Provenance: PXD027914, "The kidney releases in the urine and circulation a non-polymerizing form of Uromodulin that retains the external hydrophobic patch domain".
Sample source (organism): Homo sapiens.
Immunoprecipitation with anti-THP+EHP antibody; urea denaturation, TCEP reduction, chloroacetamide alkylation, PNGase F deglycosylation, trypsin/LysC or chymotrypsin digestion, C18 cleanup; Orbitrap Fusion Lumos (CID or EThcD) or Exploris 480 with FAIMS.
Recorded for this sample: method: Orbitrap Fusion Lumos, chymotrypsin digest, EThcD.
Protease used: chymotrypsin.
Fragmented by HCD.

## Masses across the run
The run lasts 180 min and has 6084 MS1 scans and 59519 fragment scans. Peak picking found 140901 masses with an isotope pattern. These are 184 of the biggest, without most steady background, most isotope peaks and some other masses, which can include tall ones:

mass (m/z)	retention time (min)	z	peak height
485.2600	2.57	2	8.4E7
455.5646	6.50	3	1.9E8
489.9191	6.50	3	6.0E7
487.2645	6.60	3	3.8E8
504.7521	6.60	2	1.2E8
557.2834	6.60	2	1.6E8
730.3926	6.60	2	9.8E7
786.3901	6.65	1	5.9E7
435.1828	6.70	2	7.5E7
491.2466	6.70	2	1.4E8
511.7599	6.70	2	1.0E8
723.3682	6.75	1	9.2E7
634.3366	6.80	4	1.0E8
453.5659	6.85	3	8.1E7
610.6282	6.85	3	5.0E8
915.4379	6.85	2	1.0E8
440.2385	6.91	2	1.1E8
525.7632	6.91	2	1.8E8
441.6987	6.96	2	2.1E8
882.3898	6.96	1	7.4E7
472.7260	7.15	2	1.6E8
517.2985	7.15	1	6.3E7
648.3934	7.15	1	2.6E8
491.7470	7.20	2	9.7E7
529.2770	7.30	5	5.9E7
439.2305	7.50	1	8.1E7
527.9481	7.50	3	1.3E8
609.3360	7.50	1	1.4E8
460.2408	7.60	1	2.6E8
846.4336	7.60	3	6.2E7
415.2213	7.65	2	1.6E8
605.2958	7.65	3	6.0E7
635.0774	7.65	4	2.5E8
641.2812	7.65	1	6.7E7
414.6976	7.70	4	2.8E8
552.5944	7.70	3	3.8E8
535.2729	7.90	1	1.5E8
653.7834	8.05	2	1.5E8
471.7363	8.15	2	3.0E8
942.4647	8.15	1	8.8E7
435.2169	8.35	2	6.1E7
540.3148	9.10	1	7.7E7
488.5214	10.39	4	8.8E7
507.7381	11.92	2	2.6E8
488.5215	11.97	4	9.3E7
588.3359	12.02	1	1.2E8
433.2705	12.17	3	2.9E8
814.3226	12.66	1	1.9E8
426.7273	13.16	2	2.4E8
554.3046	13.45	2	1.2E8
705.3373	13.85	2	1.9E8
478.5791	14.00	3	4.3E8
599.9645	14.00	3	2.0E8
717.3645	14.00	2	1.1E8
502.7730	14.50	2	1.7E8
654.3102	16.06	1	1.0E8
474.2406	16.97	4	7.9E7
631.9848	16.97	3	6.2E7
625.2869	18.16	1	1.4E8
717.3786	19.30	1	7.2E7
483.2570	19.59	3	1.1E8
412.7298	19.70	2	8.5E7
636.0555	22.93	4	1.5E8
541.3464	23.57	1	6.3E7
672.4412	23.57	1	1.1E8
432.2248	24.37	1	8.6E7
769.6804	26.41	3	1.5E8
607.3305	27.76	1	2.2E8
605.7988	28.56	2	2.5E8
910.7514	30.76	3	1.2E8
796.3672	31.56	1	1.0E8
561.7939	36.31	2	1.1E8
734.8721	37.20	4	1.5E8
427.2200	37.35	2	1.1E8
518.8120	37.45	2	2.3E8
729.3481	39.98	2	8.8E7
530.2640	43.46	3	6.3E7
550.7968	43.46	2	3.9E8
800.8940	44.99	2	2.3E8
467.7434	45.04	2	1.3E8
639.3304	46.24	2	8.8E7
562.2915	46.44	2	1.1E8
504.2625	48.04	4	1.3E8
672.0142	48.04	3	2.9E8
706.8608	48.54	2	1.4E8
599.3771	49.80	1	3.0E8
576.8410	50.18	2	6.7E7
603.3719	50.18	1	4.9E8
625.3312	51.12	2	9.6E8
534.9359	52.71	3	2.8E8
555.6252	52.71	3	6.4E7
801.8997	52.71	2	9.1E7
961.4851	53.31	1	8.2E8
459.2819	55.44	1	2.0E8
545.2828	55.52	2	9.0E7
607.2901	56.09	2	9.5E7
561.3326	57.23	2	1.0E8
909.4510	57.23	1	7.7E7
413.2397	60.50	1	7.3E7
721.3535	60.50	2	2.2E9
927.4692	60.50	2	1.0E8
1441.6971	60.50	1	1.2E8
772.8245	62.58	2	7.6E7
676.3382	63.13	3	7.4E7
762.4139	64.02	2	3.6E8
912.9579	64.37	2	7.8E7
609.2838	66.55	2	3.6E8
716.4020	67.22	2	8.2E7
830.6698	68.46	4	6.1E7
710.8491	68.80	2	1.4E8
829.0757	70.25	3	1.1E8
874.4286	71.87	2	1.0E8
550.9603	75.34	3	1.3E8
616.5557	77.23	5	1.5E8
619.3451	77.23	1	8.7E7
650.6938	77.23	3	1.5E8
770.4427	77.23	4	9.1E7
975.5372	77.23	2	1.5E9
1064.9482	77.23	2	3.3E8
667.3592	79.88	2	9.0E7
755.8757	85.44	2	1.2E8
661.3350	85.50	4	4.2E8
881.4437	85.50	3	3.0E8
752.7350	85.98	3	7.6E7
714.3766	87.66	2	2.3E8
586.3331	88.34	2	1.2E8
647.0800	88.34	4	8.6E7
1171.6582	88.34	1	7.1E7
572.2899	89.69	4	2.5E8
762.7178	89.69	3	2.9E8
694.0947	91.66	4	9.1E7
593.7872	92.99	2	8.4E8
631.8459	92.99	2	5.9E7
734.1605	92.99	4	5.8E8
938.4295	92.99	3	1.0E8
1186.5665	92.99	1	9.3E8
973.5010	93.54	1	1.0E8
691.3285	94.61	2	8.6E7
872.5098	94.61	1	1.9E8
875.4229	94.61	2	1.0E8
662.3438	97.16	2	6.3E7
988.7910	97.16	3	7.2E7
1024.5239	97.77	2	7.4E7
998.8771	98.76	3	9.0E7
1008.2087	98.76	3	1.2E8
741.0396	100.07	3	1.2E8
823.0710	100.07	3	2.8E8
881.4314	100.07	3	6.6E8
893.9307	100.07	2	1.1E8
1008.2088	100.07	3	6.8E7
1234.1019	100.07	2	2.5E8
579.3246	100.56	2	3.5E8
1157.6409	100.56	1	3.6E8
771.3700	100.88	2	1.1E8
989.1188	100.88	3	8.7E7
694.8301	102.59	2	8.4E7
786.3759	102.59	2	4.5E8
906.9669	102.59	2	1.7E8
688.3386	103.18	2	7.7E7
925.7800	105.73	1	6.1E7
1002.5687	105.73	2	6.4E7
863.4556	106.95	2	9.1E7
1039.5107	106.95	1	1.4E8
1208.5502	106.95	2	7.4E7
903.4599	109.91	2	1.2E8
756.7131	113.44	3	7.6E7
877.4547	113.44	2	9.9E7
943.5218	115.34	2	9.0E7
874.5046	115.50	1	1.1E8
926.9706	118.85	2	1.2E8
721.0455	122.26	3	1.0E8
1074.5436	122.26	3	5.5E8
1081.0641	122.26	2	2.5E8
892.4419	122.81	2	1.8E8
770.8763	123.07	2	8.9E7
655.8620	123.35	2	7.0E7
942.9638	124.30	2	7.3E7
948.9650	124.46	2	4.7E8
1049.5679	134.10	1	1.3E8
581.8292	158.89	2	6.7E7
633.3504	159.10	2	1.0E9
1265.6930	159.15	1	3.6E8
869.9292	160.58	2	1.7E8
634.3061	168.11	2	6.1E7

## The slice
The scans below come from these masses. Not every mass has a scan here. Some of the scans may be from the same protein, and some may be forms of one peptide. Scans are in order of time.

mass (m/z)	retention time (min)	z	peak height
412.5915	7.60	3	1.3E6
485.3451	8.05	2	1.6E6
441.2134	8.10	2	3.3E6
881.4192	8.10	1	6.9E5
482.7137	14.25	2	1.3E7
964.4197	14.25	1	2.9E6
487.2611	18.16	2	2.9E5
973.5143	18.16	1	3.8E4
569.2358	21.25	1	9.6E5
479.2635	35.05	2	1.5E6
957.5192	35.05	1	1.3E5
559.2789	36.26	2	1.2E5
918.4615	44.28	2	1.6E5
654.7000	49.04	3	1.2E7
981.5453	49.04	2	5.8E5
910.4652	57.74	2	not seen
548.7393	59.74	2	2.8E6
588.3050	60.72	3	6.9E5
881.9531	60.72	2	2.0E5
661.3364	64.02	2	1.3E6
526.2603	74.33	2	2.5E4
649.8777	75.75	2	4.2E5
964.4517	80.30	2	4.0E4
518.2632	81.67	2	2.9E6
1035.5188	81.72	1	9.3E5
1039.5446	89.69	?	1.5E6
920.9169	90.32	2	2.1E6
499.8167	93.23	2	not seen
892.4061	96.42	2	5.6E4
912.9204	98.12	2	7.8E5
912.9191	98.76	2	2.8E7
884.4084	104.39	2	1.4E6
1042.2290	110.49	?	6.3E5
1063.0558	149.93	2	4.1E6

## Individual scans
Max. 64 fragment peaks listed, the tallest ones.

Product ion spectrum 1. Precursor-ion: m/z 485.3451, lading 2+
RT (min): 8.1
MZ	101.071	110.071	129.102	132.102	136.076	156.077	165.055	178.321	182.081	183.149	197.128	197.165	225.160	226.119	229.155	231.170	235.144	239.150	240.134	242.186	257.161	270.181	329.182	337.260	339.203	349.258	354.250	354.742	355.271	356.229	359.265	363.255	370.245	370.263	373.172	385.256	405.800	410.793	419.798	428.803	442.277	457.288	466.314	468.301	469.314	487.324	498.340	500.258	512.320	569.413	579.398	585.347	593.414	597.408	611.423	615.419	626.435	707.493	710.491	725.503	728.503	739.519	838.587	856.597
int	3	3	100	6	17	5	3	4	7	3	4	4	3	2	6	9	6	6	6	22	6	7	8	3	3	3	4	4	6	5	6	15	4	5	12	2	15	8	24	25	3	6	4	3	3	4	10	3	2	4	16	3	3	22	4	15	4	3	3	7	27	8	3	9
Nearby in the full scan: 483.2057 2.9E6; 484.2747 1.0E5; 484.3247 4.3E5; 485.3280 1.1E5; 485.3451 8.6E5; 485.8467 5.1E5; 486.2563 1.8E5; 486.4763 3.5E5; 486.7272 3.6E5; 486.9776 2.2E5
Annotated peaks: 132.102: y1, 231.170: y2, 359.265: y3, 487.324: y4, 615.419: y5, 728.503: y6, 856.597: y7, 428.803: y7++, 242.186: b2, 355.271: b3, 611.423: b5, 739.519: b6, 370.263: b6++, 838.587: b7, 419.798: b7++, 469.314: y4-H2O, 225.160: b2-NH3, 337.260: b3-H2O, 593.414: b5-H2O, 410.793: b7-H2O++, 356.229: internal QKV, 370.245: internal LKQ, 385.256: internal KQK, 498.340: internal KLKQ, 101.071: imm. Q
Assignment: IKLKQKVL
Conf.: very strong, 99%
From: Haptoglobin-related protein (HPR, P00739)

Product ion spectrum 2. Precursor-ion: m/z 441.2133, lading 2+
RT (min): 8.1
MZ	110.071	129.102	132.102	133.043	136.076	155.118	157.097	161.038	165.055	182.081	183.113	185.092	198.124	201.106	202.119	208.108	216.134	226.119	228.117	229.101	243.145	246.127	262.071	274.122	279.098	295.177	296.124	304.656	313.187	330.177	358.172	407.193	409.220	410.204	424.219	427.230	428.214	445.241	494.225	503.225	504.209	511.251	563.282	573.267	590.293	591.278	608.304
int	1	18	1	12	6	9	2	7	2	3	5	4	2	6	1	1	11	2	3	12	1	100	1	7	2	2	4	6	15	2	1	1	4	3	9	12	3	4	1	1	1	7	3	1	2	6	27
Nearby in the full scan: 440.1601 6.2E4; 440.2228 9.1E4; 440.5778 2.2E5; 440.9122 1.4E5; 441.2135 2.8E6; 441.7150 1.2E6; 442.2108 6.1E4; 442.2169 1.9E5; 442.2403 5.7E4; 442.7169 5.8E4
Annotated peaks: 182.081: y1, 296.124: y2, 424.219: y3, 511.251: y4, 608.304: y5, 304.656: y5++, 274.122: b2, 279.098: y2-NH3, 407.193: y3-NH3, 494.225: y4-NH3, 590.293: y5-H2O, 591.278: y5-NH3, 133.043: a1, 246.127: a2, 157.097: internal PS-CO, 185.092: internal PS, 198.124: internal SK-H2O, 216.134: internal SK, 243.145: internal KN, 295.177: internal PSK-H2O, 313.187: internal PSK, 330.177: internal SKN, 427.230: internal PSKN, 136.076: imm. Y
Assignment: C[Carbamidomethyl]LPSKNY
Conf.: very strong, 99%
From: Haptoglobin-related protein (HPR, P00739)

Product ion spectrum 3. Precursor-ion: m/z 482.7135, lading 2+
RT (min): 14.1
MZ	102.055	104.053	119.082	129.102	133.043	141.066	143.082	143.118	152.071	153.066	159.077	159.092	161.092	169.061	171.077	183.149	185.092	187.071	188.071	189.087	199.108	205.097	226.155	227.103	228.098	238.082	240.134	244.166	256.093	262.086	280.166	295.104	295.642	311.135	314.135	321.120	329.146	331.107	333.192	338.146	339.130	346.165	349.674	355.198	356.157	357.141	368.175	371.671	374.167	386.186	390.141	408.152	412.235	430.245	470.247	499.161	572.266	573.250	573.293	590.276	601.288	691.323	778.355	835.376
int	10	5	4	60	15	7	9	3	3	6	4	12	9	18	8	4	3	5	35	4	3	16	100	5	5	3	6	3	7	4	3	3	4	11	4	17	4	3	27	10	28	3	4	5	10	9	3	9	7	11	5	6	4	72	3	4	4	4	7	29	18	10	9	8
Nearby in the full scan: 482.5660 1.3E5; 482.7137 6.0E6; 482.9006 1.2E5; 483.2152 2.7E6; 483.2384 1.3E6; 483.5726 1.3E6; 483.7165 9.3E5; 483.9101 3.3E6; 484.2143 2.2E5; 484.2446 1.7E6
Annotated peaks: 205.097: y1, 333.192: y2, 430.245: y3, 590.276: y4, 295.642: y4++, 691.323: y5, 346.165: y5++, 778.355: y6, 835.376: y7, 187.071: b2, 412.235: y3-H2O, 572.266: y4-H2O, 573.250: y4-NH3, 169.061: b2-H2O, 256.093: b3-H2O, 357.141: b4-H2O, 102.055: a1, 159.077: a2, 386.186: internal C[Carbamidomethyl]PK, 133.043: imm. C(cam), 159.092: imm. W
Assignment: EGSTC[Carbamidomethyl]PKW
Conf.: very strong, 99%
From: Haptoglobin-related protein (HPR, P00739)

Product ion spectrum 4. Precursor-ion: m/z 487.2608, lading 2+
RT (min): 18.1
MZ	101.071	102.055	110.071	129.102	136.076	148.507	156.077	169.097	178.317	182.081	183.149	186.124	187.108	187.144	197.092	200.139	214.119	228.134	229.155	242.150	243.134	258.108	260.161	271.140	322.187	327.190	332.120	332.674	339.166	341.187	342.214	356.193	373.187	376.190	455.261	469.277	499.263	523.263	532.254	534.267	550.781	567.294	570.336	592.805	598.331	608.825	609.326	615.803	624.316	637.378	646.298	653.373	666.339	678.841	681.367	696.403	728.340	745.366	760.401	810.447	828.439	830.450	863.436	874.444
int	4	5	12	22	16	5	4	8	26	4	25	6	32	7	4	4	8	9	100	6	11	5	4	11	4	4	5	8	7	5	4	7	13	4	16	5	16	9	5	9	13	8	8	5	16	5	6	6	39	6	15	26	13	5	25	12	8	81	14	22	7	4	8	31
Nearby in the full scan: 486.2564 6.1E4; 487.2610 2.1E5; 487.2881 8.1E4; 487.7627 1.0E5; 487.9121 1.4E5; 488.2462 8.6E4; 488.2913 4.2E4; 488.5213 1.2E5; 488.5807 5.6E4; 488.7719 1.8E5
Annotated peaks: 229.155: y2, 376.190: y3, 760.401: y6, 874.444: y7, 214.119: b2, 499.263: b4, 598.331: b5, 745.366: b6, 373.187: b6++, 696.403: y6-CH4SO, 810.447: y7-CH4SO, 197.092: b2-NH3, 681.367: b6-CH4SO, 728.340: b6-NH3, 186.124: a2, 570.336: a5, 455.261: precursor-CH4SO++, 532.254: internal ERVM[Oxidation], 102.055: imm. E
Assignment: VNERVM[Oxidation]PI
Conf.: very strong, 99%
From: Haptoglobin-related protein (HPR, P00739) (or a close relative)

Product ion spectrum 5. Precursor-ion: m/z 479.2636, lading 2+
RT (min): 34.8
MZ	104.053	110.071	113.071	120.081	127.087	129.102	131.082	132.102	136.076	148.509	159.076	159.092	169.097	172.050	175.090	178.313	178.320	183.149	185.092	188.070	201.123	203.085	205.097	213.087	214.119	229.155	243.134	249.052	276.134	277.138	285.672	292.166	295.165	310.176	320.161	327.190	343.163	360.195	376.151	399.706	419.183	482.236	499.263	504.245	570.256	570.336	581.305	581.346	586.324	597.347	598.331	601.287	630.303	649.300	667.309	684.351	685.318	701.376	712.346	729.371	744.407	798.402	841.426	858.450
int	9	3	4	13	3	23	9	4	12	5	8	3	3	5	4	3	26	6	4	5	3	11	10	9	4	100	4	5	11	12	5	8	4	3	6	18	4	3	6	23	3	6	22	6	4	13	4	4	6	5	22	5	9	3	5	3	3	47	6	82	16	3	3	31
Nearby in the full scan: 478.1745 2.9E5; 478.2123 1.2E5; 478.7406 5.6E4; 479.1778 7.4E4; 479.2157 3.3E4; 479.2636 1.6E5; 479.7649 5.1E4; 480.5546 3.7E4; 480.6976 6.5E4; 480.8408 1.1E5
Compared with scan 4, this peptide measures about 15.99 Da lighter. Recurring here: that scan's b2, b4, b5 and y2. Shifted by that mass: that scan's b6 to 729.371, y3 to 360.195, y6 to 744.407, y7 to 858.450.
Annotated peaks: 132.102: y1, 229.155: y2, 360.195: y3, 744.407: y6, 858.450: y7, 214.119: b2, 343.163: b3, 499.263: b4, 598.331: b5, 729.371: b6, 841.426: y7-NH3, 482.236: b4-NH3, 581.305: b5-NH3, 712.346: b6-NH3, 570.336: a5, 701.376: a6, 104.053: imm. M
Assignment: VNERVMPI
Conf.: very strong, 99%
From: Haptoglobin-related protein (HPR, P00739) (or a close relative)

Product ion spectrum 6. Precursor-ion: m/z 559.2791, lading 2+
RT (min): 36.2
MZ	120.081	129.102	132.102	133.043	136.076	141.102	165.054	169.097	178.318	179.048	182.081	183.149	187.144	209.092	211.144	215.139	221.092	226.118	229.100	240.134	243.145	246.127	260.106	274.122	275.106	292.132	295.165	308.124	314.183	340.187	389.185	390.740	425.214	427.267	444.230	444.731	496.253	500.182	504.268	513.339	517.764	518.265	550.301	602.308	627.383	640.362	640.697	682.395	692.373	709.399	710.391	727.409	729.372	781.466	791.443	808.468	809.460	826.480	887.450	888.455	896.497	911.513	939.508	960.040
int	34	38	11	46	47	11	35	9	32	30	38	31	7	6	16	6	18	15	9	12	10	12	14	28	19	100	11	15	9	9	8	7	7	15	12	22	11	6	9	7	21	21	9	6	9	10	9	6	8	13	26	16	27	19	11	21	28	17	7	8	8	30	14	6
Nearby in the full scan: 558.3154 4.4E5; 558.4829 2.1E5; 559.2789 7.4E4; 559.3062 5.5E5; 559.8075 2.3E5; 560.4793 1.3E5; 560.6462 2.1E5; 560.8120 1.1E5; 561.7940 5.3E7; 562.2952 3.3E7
Annotated peaks: 179.048: y1, 292.132: y2, 389.185: y3, 729.372: b6, 939.508: b8, 274.122: y2-H2O, 911.513: a8, 133.043: imm. C(cam)
Assignment: VNERVMPIC[Carbamidomethyl]
Conf.: very weak, 25%
Not ruled out: none of these [moderate, 75%]
From: Haptoglobin-related protein (HPR, P00739) (or a close relative), if the peptide is right

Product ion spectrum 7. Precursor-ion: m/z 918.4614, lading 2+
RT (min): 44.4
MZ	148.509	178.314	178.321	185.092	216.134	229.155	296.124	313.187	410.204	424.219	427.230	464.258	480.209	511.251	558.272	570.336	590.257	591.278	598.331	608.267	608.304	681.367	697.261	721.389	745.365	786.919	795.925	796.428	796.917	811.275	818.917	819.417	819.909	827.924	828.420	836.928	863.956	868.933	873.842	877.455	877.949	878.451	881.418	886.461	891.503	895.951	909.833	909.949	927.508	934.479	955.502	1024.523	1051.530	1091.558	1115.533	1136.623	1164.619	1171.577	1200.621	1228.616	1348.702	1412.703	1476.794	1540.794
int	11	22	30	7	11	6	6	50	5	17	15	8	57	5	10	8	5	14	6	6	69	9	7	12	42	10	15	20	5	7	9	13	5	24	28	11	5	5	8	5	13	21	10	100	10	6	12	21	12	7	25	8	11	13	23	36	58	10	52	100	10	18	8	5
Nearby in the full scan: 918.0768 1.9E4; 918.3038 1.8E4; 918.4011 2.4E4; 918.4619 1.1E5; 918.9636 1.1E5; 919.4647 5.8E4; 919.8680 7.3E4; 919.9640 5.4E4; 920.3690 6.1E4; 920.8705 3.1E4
Against scan 4, the neutral mass is about 862.40 Da heavier. Recurring here: that scan's b5 and b6. Shifted by that mass: that scan's y2 to 1091.558 (y9 here).
Annotated peaks: 296.124: y2, 424.219: y3, 511.251: y4, 608.304: y5, 721.389: y6, 881.418: y7, 1091.558: y9, 868.933: y14++, 598.331: b5, 745.365: b6, 955.502: b8, 1115.533: b9, 558.272: b9++, 1228.616: b10, 1412.703: b12, 1540.794: b13, 827.924: b14++, 591.278: y5-NH3, 836.928: y14-CH4SO++, 681.367: b6-CH4SO, 891.503: b8-CH4SO, 1051.530: b9-CH4SO, 1164.619: b10-CH4SO, 1348.702: b12-CH4SO, 1476.794: b13-CH4SO, 818.917: b14-H2O++, 819.417: b14-NH3++, 570.336: a5, 927.508: a8, 1200.621: a10, 886.461: precursor-CH4SO++, 909.949: precursor-NH3++, 313.187: internal PSK, 427.230: internal PSKN, 828.420: b14++ isotope
Assignment: VNERVM[Oxidation]PIC[Carbamidomethyl]LPSKNY
Conf.: very strong, 99%
From: Haptoglobin-related protein (HPR, P00739)

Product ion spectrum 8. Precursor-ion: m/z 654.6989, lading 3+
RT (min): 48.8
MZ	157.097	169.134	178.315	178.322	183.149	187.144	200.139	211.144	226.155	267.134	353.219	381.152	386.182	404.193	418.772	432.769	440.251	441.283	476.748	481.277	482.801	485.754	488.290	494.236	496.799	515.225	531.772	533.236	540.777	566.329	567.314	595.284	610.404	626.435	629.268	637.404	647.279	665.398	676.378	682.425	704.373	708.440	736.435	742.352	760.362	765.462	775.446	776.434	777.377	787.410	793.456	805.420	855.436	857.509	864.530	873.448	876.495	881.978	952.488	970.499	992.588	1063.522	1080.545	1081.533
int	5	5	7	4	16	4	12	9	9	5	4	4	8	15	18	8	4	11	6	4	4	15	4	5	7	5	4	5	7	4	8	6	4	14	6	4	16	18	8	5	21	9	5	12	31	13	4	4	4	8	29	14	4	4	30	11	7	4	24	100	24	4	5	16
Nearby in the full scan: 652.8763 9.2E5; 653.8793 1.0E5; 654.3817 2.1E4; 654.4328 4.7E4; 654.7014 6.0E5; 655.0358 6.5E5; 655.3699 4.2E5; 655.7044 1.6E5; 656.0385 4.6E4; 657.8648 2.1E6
Annotated peaks: 267.134: y2, 404.193: y3, 533.236: y4, 647.279: y5, 760.362: y6, 873.448: y7, 970.499: y8, 485.754: y8++, 881.978: y16++, 200.139: b2, 708.440: b7, 765.462: b8, 864.530: b9, 432.769: b9++, 992.588: b10, 496.799: b10++, 386.182: y3-H2O, 515.225: y4-H2O, 629.268: y5-H2O, 742.352: y6-H2O, 855.436: y7-H2O, 952.488: y8-H2O, 476.748: y8-H2O++, 1080.545: y9-H2O, 1081.533: y9-NH3, 540.777: y9-H2O++, 488.290: b10-NH3++, 157.097: internal VG, 183.149: internal PI-CO, 211.144: internal PI, 226.155: internal PK, 353.219: internal PVGV, 381.152: internal NEH, 481.277: internal PVGVQ, 494.236: internal LNEH, 566.329: internal PKSPVG, 567.314: internal PILNE, 704.373: internal PILNEH
Assignment: KAPKSPVGVQPILNEHTF
Conf.: very strong, 99%
From: Haptoglobin-related protein (HPR, P00739)

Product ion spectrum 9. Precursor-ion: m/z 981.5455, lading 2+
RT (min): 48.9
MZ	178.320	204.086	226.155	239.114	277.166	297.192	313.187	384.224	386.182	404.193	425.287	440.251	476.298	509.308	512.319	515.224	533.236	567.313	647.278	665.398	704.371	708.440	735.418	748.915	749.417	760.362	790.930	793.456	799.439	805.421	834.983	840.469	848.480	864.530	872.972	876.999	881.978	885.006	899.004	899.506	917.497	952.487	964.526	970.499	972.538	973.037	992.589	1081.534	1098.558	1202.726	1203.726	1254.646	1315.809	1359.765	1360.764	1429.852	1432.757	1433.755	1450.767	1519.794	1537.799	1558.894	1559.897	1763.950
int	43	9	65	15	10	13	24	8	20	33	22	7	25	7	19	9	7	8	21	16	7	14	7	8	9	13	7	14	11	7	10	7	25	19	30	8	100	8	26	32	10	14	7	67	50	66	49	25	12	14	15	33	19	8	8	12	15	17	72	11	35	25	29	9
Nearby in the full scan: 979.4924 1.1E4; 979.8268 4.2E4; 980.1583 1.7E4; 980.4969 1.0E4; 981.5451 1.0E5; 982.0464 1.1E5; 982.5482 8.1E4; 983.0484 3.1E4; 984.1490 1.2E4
Same neutral mass as scan 8, at another charge and at about the same time. Recurring here: scan 8's b9, b10, y3, y4, y5, y6, y8 and y16++.
Annotated peaks: 404.193: y3, 533.236: y4, 647.278: y5, 760.362: y6, 970.499: y8, 1098.558: y9, 1254.646: y11, 1450.767: y13, 1537.799: y14, 881.978: y16++, 917.497: y17++, 297.192: b3, 425.287: b4, 512.319: b5, 708.440: b7, 864.530: b9, 992.589: b10, 1202.726: b12, 1315.809: b13, 1429.852: b14, 1558.894: b15, 848.480: b16++, 899.004: b17++, 386.182: y3-H2O, 515.224: y4-H2O, 952.487: y8-H2O, 1081.534: y9-NH3, 1432.757: y13-H2O, 1433.755: y13-NH3, 1519.794: y14-H2O, 872.972: y16-H2O++, 972.538: precursor-H2O++, 973.037: precursor-NH3++, 226.155: internal PK, 239.114: internal HT, 313.187: internal PKS, 384.224: internal APKS, 509.308: internal PKSPV, 567.313: internal PILNE, 704.371: internal PILNEH, 899.506: b17++ isotope, 1203.726: b12 isotope, 1559.897: b15 isotope
Assignment: KAPKSPVGVQPILNEHTF
Conf.: very strong, 99%
From: Haptoglobin-related protein (HPR, P00739)

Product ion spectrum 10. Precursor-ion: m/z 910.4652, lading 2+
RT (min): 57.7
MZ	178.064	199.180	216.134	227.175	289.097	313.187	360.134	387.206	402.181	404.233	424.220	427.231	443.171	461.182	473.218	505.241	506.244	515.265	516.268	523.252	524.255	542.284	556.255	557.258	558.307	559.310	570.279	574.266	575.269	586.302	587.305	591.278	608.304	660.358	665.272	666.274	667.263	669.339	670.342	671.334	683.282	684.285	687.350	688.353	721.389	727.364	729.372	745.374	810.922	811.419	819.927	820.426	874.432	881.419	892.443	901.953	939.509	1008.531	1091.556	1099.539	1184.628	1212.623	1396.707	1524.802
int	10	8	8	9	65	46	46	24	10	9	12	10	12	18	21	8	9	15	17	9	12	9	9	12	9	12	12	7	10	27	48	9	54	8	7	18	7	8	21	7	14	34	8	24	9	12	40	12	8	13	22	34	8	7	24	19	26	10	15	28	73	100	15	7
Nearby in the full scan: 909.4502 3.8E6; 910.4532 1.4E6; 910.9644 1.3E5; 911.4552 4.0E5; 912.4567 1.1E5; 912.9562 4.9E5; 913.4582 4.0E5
Against scan 7, the neutral mass is about 15.99 Da lighter. The peaks in common include scan 7's y3, y5, y6, y7 and y9. Shifted by that mass: that scan's b6 to 729.372, b8 to 939.509, b9 to 1099.539, b10 to 1212.623, b12 to 1396.707.
Annotated peaks: 424.220: y3, 608.304: y5, 721.389: y6, 881.419: y7, 1091.556: y9, 729.372: b6, 939.509: b8, 1099.539: b9, 1212.623: b10, 1396.707: b12, 1524.802: b13, 819.927: b14++, 591.278: y5-NH3, 810.922: b14-H2O++, 811.419: b14-NH3++, 1184.628: a10, 901.953: precursor-NH3++, 313.187: internal PSK, 387.206: internal IC[Carbamidomethyl]L, 427.231: internal PSKN, 820.426: b14++ isotope
Assignment: VNERVMPIC[Carbamidomethyl]LPSKNY
Conf.: very strong, 99%
From: Haptoglobin-related protein (HPR, P00739)

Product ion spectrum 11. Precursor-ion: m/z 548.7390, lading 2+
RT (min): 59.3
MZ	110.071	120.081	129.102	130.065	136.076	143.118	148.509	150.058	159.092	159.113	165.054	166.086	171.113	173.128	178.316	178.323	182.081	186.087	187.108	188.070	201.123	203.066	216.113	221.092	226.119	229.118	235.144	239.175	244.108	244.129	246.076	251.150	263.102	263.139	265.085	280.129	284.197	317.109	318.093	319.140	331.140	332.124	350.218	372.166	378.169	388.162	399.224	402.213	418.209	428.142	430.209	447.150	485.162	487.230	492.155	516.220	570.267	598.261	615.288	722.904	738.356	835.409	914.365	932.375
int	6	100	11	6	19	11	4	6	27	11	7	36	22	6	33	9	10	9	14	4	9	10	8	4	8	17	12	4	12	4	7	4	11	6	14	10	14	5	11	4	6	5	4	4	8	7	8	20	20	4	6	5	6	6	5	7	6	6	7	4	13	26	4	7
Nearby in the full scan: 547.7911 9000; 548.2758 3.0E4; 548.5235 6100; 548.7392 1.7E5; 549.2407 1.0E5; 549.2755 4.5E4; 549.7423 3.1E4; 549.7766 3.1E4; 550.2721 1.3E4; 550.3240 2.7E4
Annotated peaks: 166.086: y1, 280.129: y2, 187.108: b2, 244.129: b3, 430.209: b4, 487.230: b5, 615.288: b6, 263.102: y2-NH3, 226.119: b3-H2O, 598.261: b6-NH3, 914.365: b9-NH3, 159.113: a2, 402.213: a4, 317.109: internal SDN, 331.140: internal SGW, 372.166: internal WGQ, 388.162: internal SGWG, 120.081: imm. F, 159.092: imm. W
Assignment: VSGWGQSDNF
Conf.: very strong, 99%
From: Haptoglobin-related protein (HPR, P00739)

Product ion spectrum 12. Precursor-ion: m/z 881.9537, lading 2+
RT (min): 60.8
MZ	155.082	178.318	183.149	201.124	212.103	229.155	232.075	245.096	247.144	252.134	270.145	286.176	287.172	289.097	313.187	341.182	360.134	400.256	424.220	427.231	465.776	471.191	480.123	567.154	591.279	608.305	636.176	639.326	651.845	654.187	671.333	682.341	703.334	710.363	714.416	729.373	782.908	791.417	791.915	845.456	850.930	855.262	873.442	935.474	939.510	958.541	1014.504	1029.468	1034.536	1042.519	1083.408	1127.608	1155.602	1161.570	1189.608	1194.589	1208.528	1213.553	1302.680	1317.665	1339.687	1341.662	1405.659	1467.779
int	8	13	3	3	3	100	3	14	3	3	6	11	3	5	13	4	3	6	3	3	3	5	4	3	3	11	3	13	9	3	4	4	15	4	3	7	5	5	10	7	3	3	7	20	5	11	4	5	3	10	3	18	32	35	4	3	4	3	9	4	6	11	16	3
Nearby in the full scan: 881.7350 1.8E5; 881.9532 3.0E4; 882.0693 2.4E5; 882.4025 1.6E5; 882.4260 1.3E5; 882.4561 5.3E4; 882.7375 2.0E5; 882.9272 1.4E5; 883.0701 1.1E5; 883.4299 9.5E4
Against scan 10, this peptide measures about 57.02 Da lighter. The peaks in common include that scan's b6, b8, y3 and y5. Moved by the same mass, divided by the ion's charge: scan 10's b9 to 1042.519, b10 to 1155.602, b12 to 1339.687, b13 to 1467.779, b14++ to 791.417.
Annotated peaks: 424.220: y3, 608.305: y5, 1034.536: y9, 729.373: b6, 939.510: b8, 1042.519: b9, 1155.602: b10, 1339.687: b12, 1467.779: b13, 791.417: b14++, 591.279: y5-NH3, 782.908: b14-NH3++, 1127.608: a10, 873.442: precursor-NH3++, 791.915: b14++ isotope
Assignment: VNERVMPICLPSKNY
Conf.: very strong, 99%
From: Haptoglobin-related protein (HPR, P00739)

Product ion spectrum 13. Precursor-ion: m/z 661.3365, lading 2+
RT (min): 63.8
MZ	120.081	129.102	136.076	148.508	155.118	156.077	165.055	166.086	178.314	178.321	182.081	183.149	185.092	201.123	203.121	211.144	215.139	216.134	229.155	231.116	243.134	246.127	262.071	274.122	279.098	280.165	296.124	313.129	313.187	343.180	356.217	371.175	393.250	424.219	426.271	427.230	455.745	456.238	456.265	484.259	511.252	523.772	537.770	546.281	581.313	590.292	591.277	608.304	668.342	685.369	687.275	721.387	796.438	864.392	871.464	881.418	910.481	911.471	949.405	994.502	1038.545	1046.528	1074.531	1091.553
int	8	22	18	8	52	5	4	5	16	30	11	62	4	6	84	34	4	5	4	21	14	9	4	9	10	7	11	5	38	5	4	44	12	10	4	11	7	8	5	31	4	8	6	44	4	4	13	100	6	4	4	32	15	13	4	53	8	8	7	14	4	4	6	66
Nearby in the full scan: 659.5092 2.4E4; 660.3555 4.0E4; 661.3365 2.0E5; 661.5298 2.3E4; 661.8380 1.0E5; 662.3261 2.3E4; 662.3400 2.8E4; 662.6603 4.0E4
Against scan 2, the neutral mass is about 440.25 Da heavier. The peaks in common include scan 2's y1, y2, y3, y4 and y5.
Annotated peaks: 182.081: y1, 296.124: y2, 424.219: y3, 511.252: y4, 608.304: y5, 721.387: y6, 881.418: y7, 994.502: y8, 1091.553: y9, 546.281: y9++, 231.116: b2, 279.098: y2-NH3, 590.292: y5-H2O, 591.277: y5-NH3, 864.392: y7-NH3, 1074.531: y9-NH3, 537.770: y9-NH3++, 203.121: a2, 183.149: internal PI-CO, 185.092: internal PS, 211.144: internal PI, 216.134: internal SK, 246.127: internal IC[Carbamidomethyl]-CO, 274.122: internal IC[Carbamidomethyl], 313.187: internal PSK, 371.175: internal PIC[Carbamidomethyl], 426.271: internal LPSK, 427.230: internal PSKN, 484.259: internal PIC[Carbamidomethyl]L, 581.313: internal PIC[Carbamidomethyl]LP, 668.342: internal PIC[Carbamidomethyl]LPS, 136.076: imm. Y
Assignment: VMPIC[Carbamidomethyl]LPSKNY
Conf.: very strong, 99%
From: Haptoglobin-related protein (HPR, P00739)

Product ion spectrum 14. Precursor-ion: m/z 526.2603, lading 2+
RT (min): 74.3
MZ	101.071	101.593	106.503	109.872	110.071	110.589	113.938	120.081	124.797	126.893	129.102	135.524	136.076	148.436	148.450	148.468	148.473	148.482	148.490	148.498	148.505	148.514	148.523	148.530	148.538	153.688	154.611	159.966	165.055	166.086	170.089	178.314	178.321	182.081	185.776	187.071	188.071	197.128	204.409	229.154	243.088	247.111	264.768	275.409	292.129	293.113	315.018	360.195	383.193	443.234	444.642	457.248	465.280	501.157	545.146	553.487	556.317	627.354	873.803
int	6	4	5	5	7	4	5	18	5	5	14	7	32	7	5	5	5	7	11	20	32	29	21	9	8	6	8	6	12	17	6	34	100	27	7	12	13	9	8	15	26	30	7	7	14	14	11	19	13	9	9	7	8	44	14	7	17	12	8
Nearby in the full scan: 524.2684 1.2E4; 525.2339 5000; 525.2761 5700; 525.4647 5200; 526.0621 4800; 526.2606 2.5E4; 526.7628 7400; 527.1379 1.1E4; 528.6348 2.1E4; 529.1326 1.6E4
Annotated peaks: 182.081: y1, 247.111: b2, 360.195: b3, 457.248: b4, 556.317: b5, 627.354: b6, 292.129: y2-H2O, 293.113: y2-NH3, 101.071: imm. Q, 136.076: imm. Y
Assignment: VM[Oxidation]LPVADQY
Conf.: very strong, 99%
From: Haptoglobin-related protein (HPR, P00739)

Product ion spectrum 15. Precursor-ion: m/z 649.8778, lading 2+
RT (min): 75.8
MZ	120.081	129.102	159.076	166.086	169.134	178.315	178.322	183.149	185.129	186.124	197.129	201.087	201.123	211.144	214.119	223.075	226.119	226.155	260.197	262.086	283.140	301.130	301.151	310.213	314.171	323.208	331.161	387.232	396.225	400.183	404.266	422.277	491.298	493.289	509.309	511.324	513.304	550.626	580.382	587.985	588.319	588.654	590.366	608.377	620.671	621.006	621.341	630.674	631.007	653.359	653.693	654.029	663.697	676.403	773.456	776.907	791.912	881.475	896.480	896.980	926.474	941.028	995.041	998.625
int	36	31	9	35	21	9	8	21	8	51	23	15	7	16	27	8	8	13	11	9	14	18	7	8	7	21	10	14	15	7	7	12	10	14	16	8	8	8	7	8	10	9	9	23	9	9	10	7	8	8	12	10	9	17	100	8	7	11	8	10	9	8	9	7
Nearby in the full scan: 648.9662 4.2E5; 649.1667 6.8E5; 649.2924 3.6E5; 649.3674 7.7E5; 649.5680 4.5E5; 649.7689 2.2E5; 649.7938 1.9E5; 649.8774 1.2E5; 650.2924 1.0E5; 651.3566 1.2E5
Annotated peaks: nothing assigned
Assignment: unknown

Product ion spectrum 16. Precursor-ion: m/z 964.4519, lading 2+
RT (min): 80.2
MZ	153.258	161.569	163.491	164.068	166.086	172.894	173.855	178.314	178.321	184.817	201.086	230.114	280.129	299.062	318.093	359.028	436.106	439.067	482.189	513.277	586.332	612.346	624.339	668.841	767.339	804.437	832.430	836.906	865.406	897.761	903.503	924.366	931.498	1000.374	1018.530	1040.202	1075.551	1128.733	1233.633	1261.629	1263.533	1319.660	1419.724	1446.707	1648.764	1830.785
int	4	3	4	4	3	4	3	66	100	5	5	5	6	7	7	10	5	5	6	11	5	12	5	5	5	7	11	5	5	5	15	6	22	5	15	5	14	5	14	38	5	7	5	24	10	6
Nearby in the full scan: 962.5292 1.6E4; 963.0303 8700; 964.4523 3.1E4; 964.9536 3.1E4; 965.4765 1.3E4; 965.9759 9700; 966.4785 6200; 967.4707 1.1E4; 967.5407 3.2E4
Against scan 11, this peptide measures about 831.43 Da heavier. Recurring here: scan 11's y1 and y2. Moved by the same mass: that scan's b2 to 1018.530 (b10 here), b3 to 1075.551 (b11 here), b4 to 1261.629 (b12 here), b6 to 1446.707 (b14 here).
Annotated peaks: 166.086: y1, 280.129: y2, 482.189: y4, 201.086: b2, 513.277: b5, 612.346: b6, 832.430: b8, 931.498: b9, 1018.530: b10, 1075.551: b11, 1261.629: b12, 1446.707: b14, 1648.764: b16, 804.437: a8, 903.503: a9, 1233.633: a12
Assignment: AEVGRVGYVSGWGQSDNF
Conf.: very strong, 99%
From: Haptoglobin-related protein (HPR, P00739)

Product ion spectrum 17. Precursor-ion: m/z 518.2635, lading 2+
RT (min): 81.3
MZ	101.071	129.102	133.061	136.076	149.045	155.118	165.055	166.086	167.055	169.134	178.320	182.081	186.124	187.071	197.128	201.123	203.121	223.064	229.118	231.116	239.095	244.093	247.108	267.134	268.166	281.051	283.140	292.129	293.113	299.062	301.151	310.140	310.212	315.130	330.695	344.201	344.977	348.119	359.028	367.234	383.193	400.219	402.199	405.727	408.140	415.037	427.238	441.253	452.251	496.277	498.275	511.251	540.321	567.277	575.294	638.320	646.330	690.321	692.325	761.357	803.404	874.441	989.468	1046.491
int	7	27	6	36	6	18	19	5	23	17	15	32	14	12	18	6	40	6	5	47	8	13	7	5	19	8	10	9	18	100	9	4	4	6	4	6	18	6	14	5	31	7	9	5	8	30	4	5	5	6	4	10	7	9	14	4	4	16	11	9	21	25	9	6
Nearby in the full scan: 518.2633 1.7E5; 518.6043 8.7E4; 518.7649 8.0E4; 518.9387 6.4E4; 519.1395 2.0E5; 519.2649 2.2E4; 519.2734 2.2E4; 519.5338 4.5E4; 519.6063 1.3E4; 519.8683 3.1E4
Compared with scan 14, this peptide measures about 15.99 Da lighter. Recurring here: that scan's y1. Shifted by that mass: scan 14's b2 to 231.116, b3 to 344.201, b4 to 441.253, b5 to 540.321.
Annotated peaks: 182.081: y1, 310.140: y2, 692.325: y6, 231.116: b2, 344.201: b3, 441.253: b4, 540.321: b5, 292.129: y2-H2O, 293.113: y2-NH3, 408.140: y3-NH3, 203.121: a2, 268.166: internal PVA, 310.212: internal LPV, 315.130: internal ADQ, 383.193: internal PVAD, 511.251: internal PVADQ, 101.071: imm. Q, 136.076: imm. Y
Assignment: VMLPVADQY
Conf.: very strong, 99%
From: Haptoglobin-related protein (HPR, P00739)

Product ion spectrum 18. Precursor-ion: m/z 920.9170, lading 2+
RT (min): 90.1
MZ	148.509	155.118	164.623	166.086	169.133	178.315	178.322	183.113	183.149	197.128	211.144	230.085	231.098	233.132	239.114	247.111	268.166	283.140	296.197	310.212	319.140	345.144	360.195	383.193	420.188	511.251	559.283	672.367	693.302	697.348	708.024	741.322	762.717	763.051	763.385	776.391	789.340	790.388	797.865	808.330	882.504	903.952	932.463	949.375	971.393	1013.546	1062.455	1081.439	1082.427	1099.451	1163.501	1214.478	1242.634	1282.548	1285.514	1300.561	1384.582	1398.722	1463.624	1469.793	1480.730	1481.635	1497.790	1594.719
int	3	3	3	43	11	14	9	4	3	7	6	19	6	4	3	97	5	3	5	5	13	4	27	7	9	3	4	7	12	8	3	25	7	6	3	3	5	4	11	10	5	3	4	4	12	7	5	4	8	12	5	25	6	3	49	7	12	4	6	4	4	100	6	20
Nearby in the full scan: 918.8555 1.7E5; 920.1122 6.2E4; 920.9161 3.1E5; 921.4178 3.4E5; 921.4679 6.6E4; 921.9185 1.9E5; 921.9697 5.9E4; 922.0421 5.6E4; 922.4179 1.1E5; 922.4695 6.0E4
Against scan 14, this peptide measures about 789.31 Da heavier. The peaks in common include that scan's b2 and b3. Shifted by that mass: that scan's y1 to 971.393 (y7 here).
Annotated peaks: 319.140: y2, 420.188: y3, 693.302: y5, 808.330: y6, 971.393: y7, 1099.451: y8, 1214.478: y9, 1285.514: y10, 1384.582: y11, 1481.635: y12, 741.322: y12++, 1594.719: y13, 797.865: y13++, 247.111: b2, 360.195: b3, 1081.439: y8-H2O, 1082.427: y8-NH3, 1463.624: y12-H2O, 183.113: b2-CH4SO, 296.197: b3-CH4SO, 169.133: internal PV-CO, 183.149: internal LP-CO, 197.128: internal PV, 211.144: internal LP, 239.114: internal TH, 268.166: internal PVA, 310.212: internal LPV, 383.193: internal PVAD, 511.251: internal PVADQ
Assignment: VM[Oxidation]LPVADQYDC[Carbamidomethyl]ITHY
Conf.: very strong, 99%
From: Haptoglobin-related protein (HPR, P00739)

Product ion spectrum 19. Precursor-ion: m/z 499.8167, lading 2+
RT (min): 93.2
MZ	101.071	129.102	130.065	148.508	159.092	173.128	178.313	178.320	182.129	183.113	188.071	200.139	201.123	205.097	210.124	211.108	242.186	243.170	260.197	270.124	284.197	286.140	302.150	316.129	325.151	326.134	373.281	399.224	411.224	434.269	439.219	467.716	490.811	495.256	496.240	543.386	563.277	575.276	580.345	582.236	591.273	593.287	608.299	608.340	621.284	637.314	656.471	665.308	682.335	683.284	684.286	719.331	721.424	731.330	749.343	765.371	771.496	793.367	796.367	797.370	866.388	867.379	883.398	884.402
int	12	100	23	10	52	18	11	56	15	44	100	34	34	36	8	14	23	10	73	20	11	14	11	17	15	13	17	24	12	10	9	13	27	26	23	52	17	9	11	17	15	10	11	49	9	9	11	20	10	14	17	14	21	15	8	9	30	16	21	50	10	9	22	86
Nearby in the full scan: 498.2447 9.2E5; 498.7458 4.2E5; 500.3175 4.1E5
Annotated peaks: 260.197: y2, 373.281: y3, 543.386: y5, 656.471: y6, 771.496: y7, 434.269: b8++, 242.186: y2-H2O, 243.170: y2-NH3, 210.124: b2-H2O, 211.108: b2-NH3, 325.151: b3-H2O, 326.134: b3-NH3, 439.219: b4-NH3, 495.256: b5-H2O, 496.240: b5-NH3, 608.340: b6-H2O, 721.424: b7-H2O, 101.071: a1, 200.139: a2, 490.811: precursor-H2O++, 284.197: internal IGL, 286.140: internal DIG, 399.224: internal DIGL
Assignment: QVDIGLIKL
Conf.: very strong, 99%
From: Haptoglobin-related protein (HPR, P00739) (or a close relative)

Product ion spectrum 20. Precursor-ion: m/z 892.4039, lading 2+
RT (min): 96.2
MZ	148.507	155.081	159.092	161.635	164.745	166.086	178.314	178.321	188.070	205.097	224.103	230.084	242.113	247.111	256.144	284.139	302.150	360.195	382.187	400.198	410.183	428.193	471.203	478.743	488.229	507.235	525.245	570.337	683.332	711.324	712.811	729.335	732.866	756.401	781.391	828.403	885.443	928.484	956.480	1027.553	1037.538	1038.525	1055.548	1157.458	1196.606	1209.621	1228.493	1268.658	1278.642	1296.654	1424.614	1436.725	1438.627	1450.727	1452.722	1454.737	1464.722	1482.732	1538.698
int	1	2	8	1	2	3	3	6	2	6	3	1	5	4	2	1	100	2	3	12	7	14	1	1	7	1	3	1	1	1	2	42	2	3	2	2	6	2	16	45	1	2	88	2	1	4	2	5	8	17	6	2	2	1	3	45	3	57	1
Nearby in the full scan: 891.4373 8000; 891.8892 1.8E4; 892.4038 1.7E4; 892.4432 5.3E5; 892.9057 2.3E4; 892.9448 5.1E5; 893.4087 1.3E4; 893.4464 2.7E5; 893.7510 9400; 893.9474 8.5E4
Annotated peaks: 1157.458: y9, 1228.493: y10, 1424.614: y12, 712.811: y12++, 247.111: b2, 360.195: b3
Assignment: VM[Oxidation]LPVADQYDCITHY
Conf.: weak, 40%
Not ruled out: none of these [weak, 60%]
From: Haptoglobin-related protein (HPR, P00739), if the peptide is right

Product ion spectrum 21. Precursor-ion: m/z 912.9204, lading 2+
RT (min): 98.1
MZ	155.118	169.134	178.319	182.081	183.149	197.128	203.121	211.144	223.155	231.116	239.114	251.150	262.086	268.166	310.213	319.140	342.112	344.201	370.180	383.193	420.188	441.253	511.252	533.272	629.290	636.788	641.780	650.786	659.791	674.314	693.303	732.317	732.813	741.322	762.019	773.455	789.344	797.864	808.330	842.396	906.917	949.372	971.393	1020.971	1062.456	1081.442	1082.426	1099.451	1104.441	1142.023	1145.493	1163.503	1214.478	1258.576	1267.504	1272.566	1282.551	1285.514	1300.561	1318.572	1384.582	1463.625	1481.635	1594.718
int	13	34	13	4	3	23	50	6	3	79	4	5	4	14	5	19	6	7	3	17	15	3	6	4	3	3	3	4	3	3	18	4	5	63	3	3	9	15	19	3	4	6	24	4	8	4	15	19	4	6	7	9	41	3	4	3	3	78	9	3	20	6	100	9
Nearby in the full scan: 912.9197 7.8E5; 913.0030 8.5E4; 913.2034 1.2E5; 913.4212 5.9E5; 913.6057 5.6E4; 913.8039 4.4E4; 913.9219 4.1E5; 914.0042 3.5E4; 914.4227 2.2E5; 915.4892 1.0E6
Compared with scan 18, the neutral mass is about 15.99 Da lighter. Shared peaks include scan 18's y8, y9, y10, y11, y12, y12++, y13 and y13++. Moved by the same mass: scan 18's b2 to 231.116, b3 to 344.201.
Annotated peaks: 182.081: y1, 319.140: y2, 420.188: y3, 533.272: y4, 693.303: y5, 808.330: y6, 971.393: y7, 1099.451: y8, 1214.478: y9, 1285.514: y10, 1384.582: y11, 1481.635: y12, 741.322: y12++, 1594.718: y13, 797.864: y13++, 231.116: b2, 344.201: b3, 441.253: b4, 1081.442: y8-H2O, 1082.426: y8-NH3, 1267.504: y10-H2O, 1463.625: y12-H2O, 732.317: y12-H2O++, 732.813: y12-NH3++, 789.344: y13-NH3++, 203.121: a2, 169.134: internal PV-CO, 183.149: internal LP-CO, 197.128: internal PV, 211.144: internal LP, 239.114: internal TH, 268.166: internal PVA, 310.213: internal LPV, 383.193: internal PVAD, 511.252: internal PVADQ, 674.314: internal PVADQY
Assignment: VMLPVADQYDC[Carbamidomethyl]ITHY
Conf.: very strong, 99%
From: Haptoglobin-related protein (HPR, P00739)

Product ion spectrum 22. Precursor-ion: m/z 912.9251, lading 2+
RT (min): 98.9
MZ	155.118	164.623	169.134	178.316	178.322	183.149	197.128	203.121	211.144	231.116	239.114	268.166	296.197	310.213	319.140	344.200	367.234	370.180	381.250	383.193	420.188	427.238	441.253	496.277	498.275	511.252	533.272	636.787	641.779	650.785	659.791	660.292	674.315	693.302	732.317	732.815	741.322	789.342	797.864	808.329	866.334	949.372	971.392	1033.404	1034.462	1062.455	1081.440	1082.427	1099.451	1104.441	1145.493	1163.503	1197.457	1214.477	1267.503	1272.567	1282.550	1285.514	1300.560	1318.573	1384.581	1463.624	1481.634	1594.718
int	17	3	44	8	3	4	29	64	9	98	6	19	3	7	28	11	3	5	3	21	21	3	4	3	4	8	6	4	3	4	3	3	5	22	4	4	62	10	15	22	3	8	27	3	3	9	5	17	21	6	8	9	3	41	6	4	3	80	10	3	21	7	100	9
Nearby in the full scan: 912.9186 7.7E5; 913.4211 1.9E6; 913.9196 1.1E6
The same precursor as scan 21. Shared peaks include scan 21's y8, y9, y10, y11, y12, y12++, y13 and y13++.
Annotated peaks: 319.140: y2, 420.188: y3, 533.272: y4, 693.302: y5, 808.329: y6, 971.392: y7, 1099.451: y8, 1214.477: y9, 1285.514: y10, 1384.581: y11, 1481.634: y12, 741.322: y12++, 1594.718: y13, 797.864: y13++, 231.116: b2, 344.200: b3, 441.253: b4, 1081.440: y8-H2O, 1082.427: y8-NH3, 1197.457: y9-NH3, 1267.503: y10-H2O, 1463.624: y12-H2O, 732.317: y12-H2O++, 732.815: y12-NH3++, 203.121: a2, 169.134: internal PV-CO, 183.149: internal LP-CO, 197.128: internal PV, 211.144: internal LP, 239.114: internal TH, 268.166: internal PVA, 310.213: internal LPV, 381.250: internal LPVA, 383.193: internal PVAD, 511.252: internal PVADQ, 674.315: internal PVADQY
Assignment: VMLPVADQYDC[Carbamidomethyl]ITHY
Conf.: strong, 90%
From: Haptoglobin-related protein (HPR, P00739)

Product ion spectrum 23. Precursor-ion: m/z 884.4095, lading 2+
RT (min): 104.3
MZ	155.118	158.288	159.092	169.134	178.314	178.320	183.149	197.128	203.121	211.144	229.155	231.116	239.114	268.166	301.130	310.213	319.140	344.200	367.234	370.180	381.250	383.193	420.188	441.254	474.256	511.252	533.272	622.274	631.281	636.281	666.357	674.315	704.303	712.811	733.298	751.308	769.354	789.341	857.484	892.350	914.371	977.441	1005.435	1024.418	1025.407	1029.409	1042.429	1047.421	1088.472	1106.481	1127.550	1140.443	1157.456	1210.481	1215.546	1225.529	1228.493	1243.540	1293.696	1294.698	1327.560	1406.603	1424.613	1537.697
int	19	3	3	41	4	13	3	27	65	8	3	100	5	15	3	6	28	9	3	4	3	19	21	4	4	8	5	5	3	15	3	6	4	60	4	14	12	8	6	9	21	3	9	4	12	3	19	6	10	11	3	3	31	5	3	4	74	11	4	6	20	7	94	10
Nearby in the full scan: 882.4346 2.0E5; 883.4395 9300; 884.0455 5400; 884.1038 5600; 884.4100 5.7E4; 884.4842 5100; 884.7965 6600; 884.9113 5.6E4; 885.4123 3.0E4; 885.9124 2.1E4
Relative to scan 21, this peptide measures about 57.02 Da lighter. Recurring here: that scan's b2, b3, b4, y2, y3 and y4. Shifted by that mass: that scan's y5 to 636.281, y6 to 751.308, y7 to 914.371, y8 to 1042.429, y9 to 1157.456.
Annotated peaks: 319.140: y2, 420.188: y3, 533.272: y4, 636.281: y5, 751.308: y6, 914.371: y7, 1042.429: y8, 1157.456: y9, 1228.493: y10, 1327.560: y11, 1424.613: y12, 712.811: y12++, 1537.697: y13, 769.354: y13++, 231.116: b2, 344.200: b3, 441.254: b4, 301.130: y2-H2O, 733.298: y6-H2O, 1024.418: y8-H2O, 1025.407: y8-NH3, 1210.481: y10-H2O, 1406.603: y12-H2O, 704.303: y12-NH3++, 203.121: a2, 169.134: internal PV-CO, 183.149: internal LP-CO, 197.128: internal PV, 211.144: internal LP, 239.114: internal TH, 268.166: internal PVA, 310.213: internal LPV, 381.250: internal LPVA, 383.193: internal PVAD, 511.252: internal PVADQ, 674.315: internal PVADQY
Assignment: VMLPVADQYDCITHY
Conf.: very strong, 99%
From: Haptoglobin-related protein (HPR, P00739)

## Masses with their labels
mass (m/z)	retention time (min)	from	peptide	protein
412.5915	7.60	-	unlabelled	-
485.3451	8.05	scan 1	IKLKQKVL	HPR
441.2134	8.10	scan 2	C[Carbamidomethyl]LPSKNY	HPR
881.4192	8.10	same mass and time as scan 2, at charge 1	C[Carbamidomethyl]LPSKNY	HPR
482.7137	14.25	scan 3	EGSTC[Carbamidomethyl]PKW	HPR
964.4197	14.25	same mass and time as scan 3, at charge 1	EGSTC[Carbamidomethyl]PKW	HPR
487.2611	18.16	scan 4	VNERVM[Oxidation]PI	HPR (or a close relative)
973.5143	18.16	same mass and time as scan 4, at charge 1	VNERVM[Oxidation]PI	HPR (or a close relative)
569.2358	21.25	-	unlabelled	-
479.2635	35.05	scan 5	VNERVMPI	HPR (or a close relative)
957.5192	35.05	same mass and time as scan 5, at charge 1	VNERVMPI	HPR (or a close relative)
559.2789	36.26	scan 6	VNERVMPIC[Carbamidomethyl] (only a guess)	HPR (or a close relative), if the peptide is right
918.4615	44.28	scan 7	VNERVM[Oxidation]PIC[Carbamidomethyl]LPSKNY	HPR
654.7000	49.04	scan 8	KAPKSPVGVQPILNEHTF	HPR
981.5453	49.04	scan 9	KAPKSPVGVQPILNEHTF	HPR
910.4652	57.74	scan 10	VNERVMPIC[Carbamidomethyl]LPSKNY	HPR
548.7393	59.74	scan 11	VSGWGQSDNF	HPR
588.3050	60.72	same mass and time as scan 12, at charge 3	VNERVMPICLPSKNY	HPR
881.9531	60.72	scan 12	VNERVMPICLPSKNY	HPR
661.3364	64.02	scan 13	VMPIC[Carbamidomethyl]LPSKNY	HPR
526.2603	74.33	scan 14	VM[Oxidation]LPVADQY	HPR
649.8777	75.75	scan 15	unlabelled	-
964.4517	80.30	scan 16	AEVGRVGYVSGWGQSDNF	HPR
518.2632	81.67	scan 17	VMLPVADQY	HPR
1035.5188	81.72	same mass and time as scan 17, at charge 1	VMLPVADQY	HPR
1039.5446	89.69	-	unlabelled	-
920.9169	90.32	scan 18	VM[Oxidation]LPVADQYDC[Carbamidomethyl]ITHY	HPR
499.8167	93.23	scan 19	QVDIGLIKL	HPR (or a close relative)
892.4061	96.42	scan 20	VM[Oxidation]LPVADQYDCITHY (only a guess)	HPR, if the peptide is right
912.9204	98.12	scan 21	VMLPVADQYDC[Carbamidomethyl]ITHY	HPR
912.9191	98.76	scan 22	VMLPVADQYDC[Carbamidomethyl]ITHY	HPR
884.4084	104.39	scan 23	VMLPVADQYDCITHY	HPR
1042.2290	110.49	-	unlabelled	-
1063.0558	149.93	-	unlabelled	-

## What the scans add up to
- Scans 1, 2, 3, 4, 5, 7, 8, 9, 10, 11, 12, 13, 14, 16, 17, 18, 19, 21, 22 and 23: 12 peptides of Haptoglobin-related protein (HPR, P00739). These scans cover residues 186-232 and 241-281 of its 348 residues. 2 of the peptides could also come from a close relative. Scans 6 and 20 may belong here too.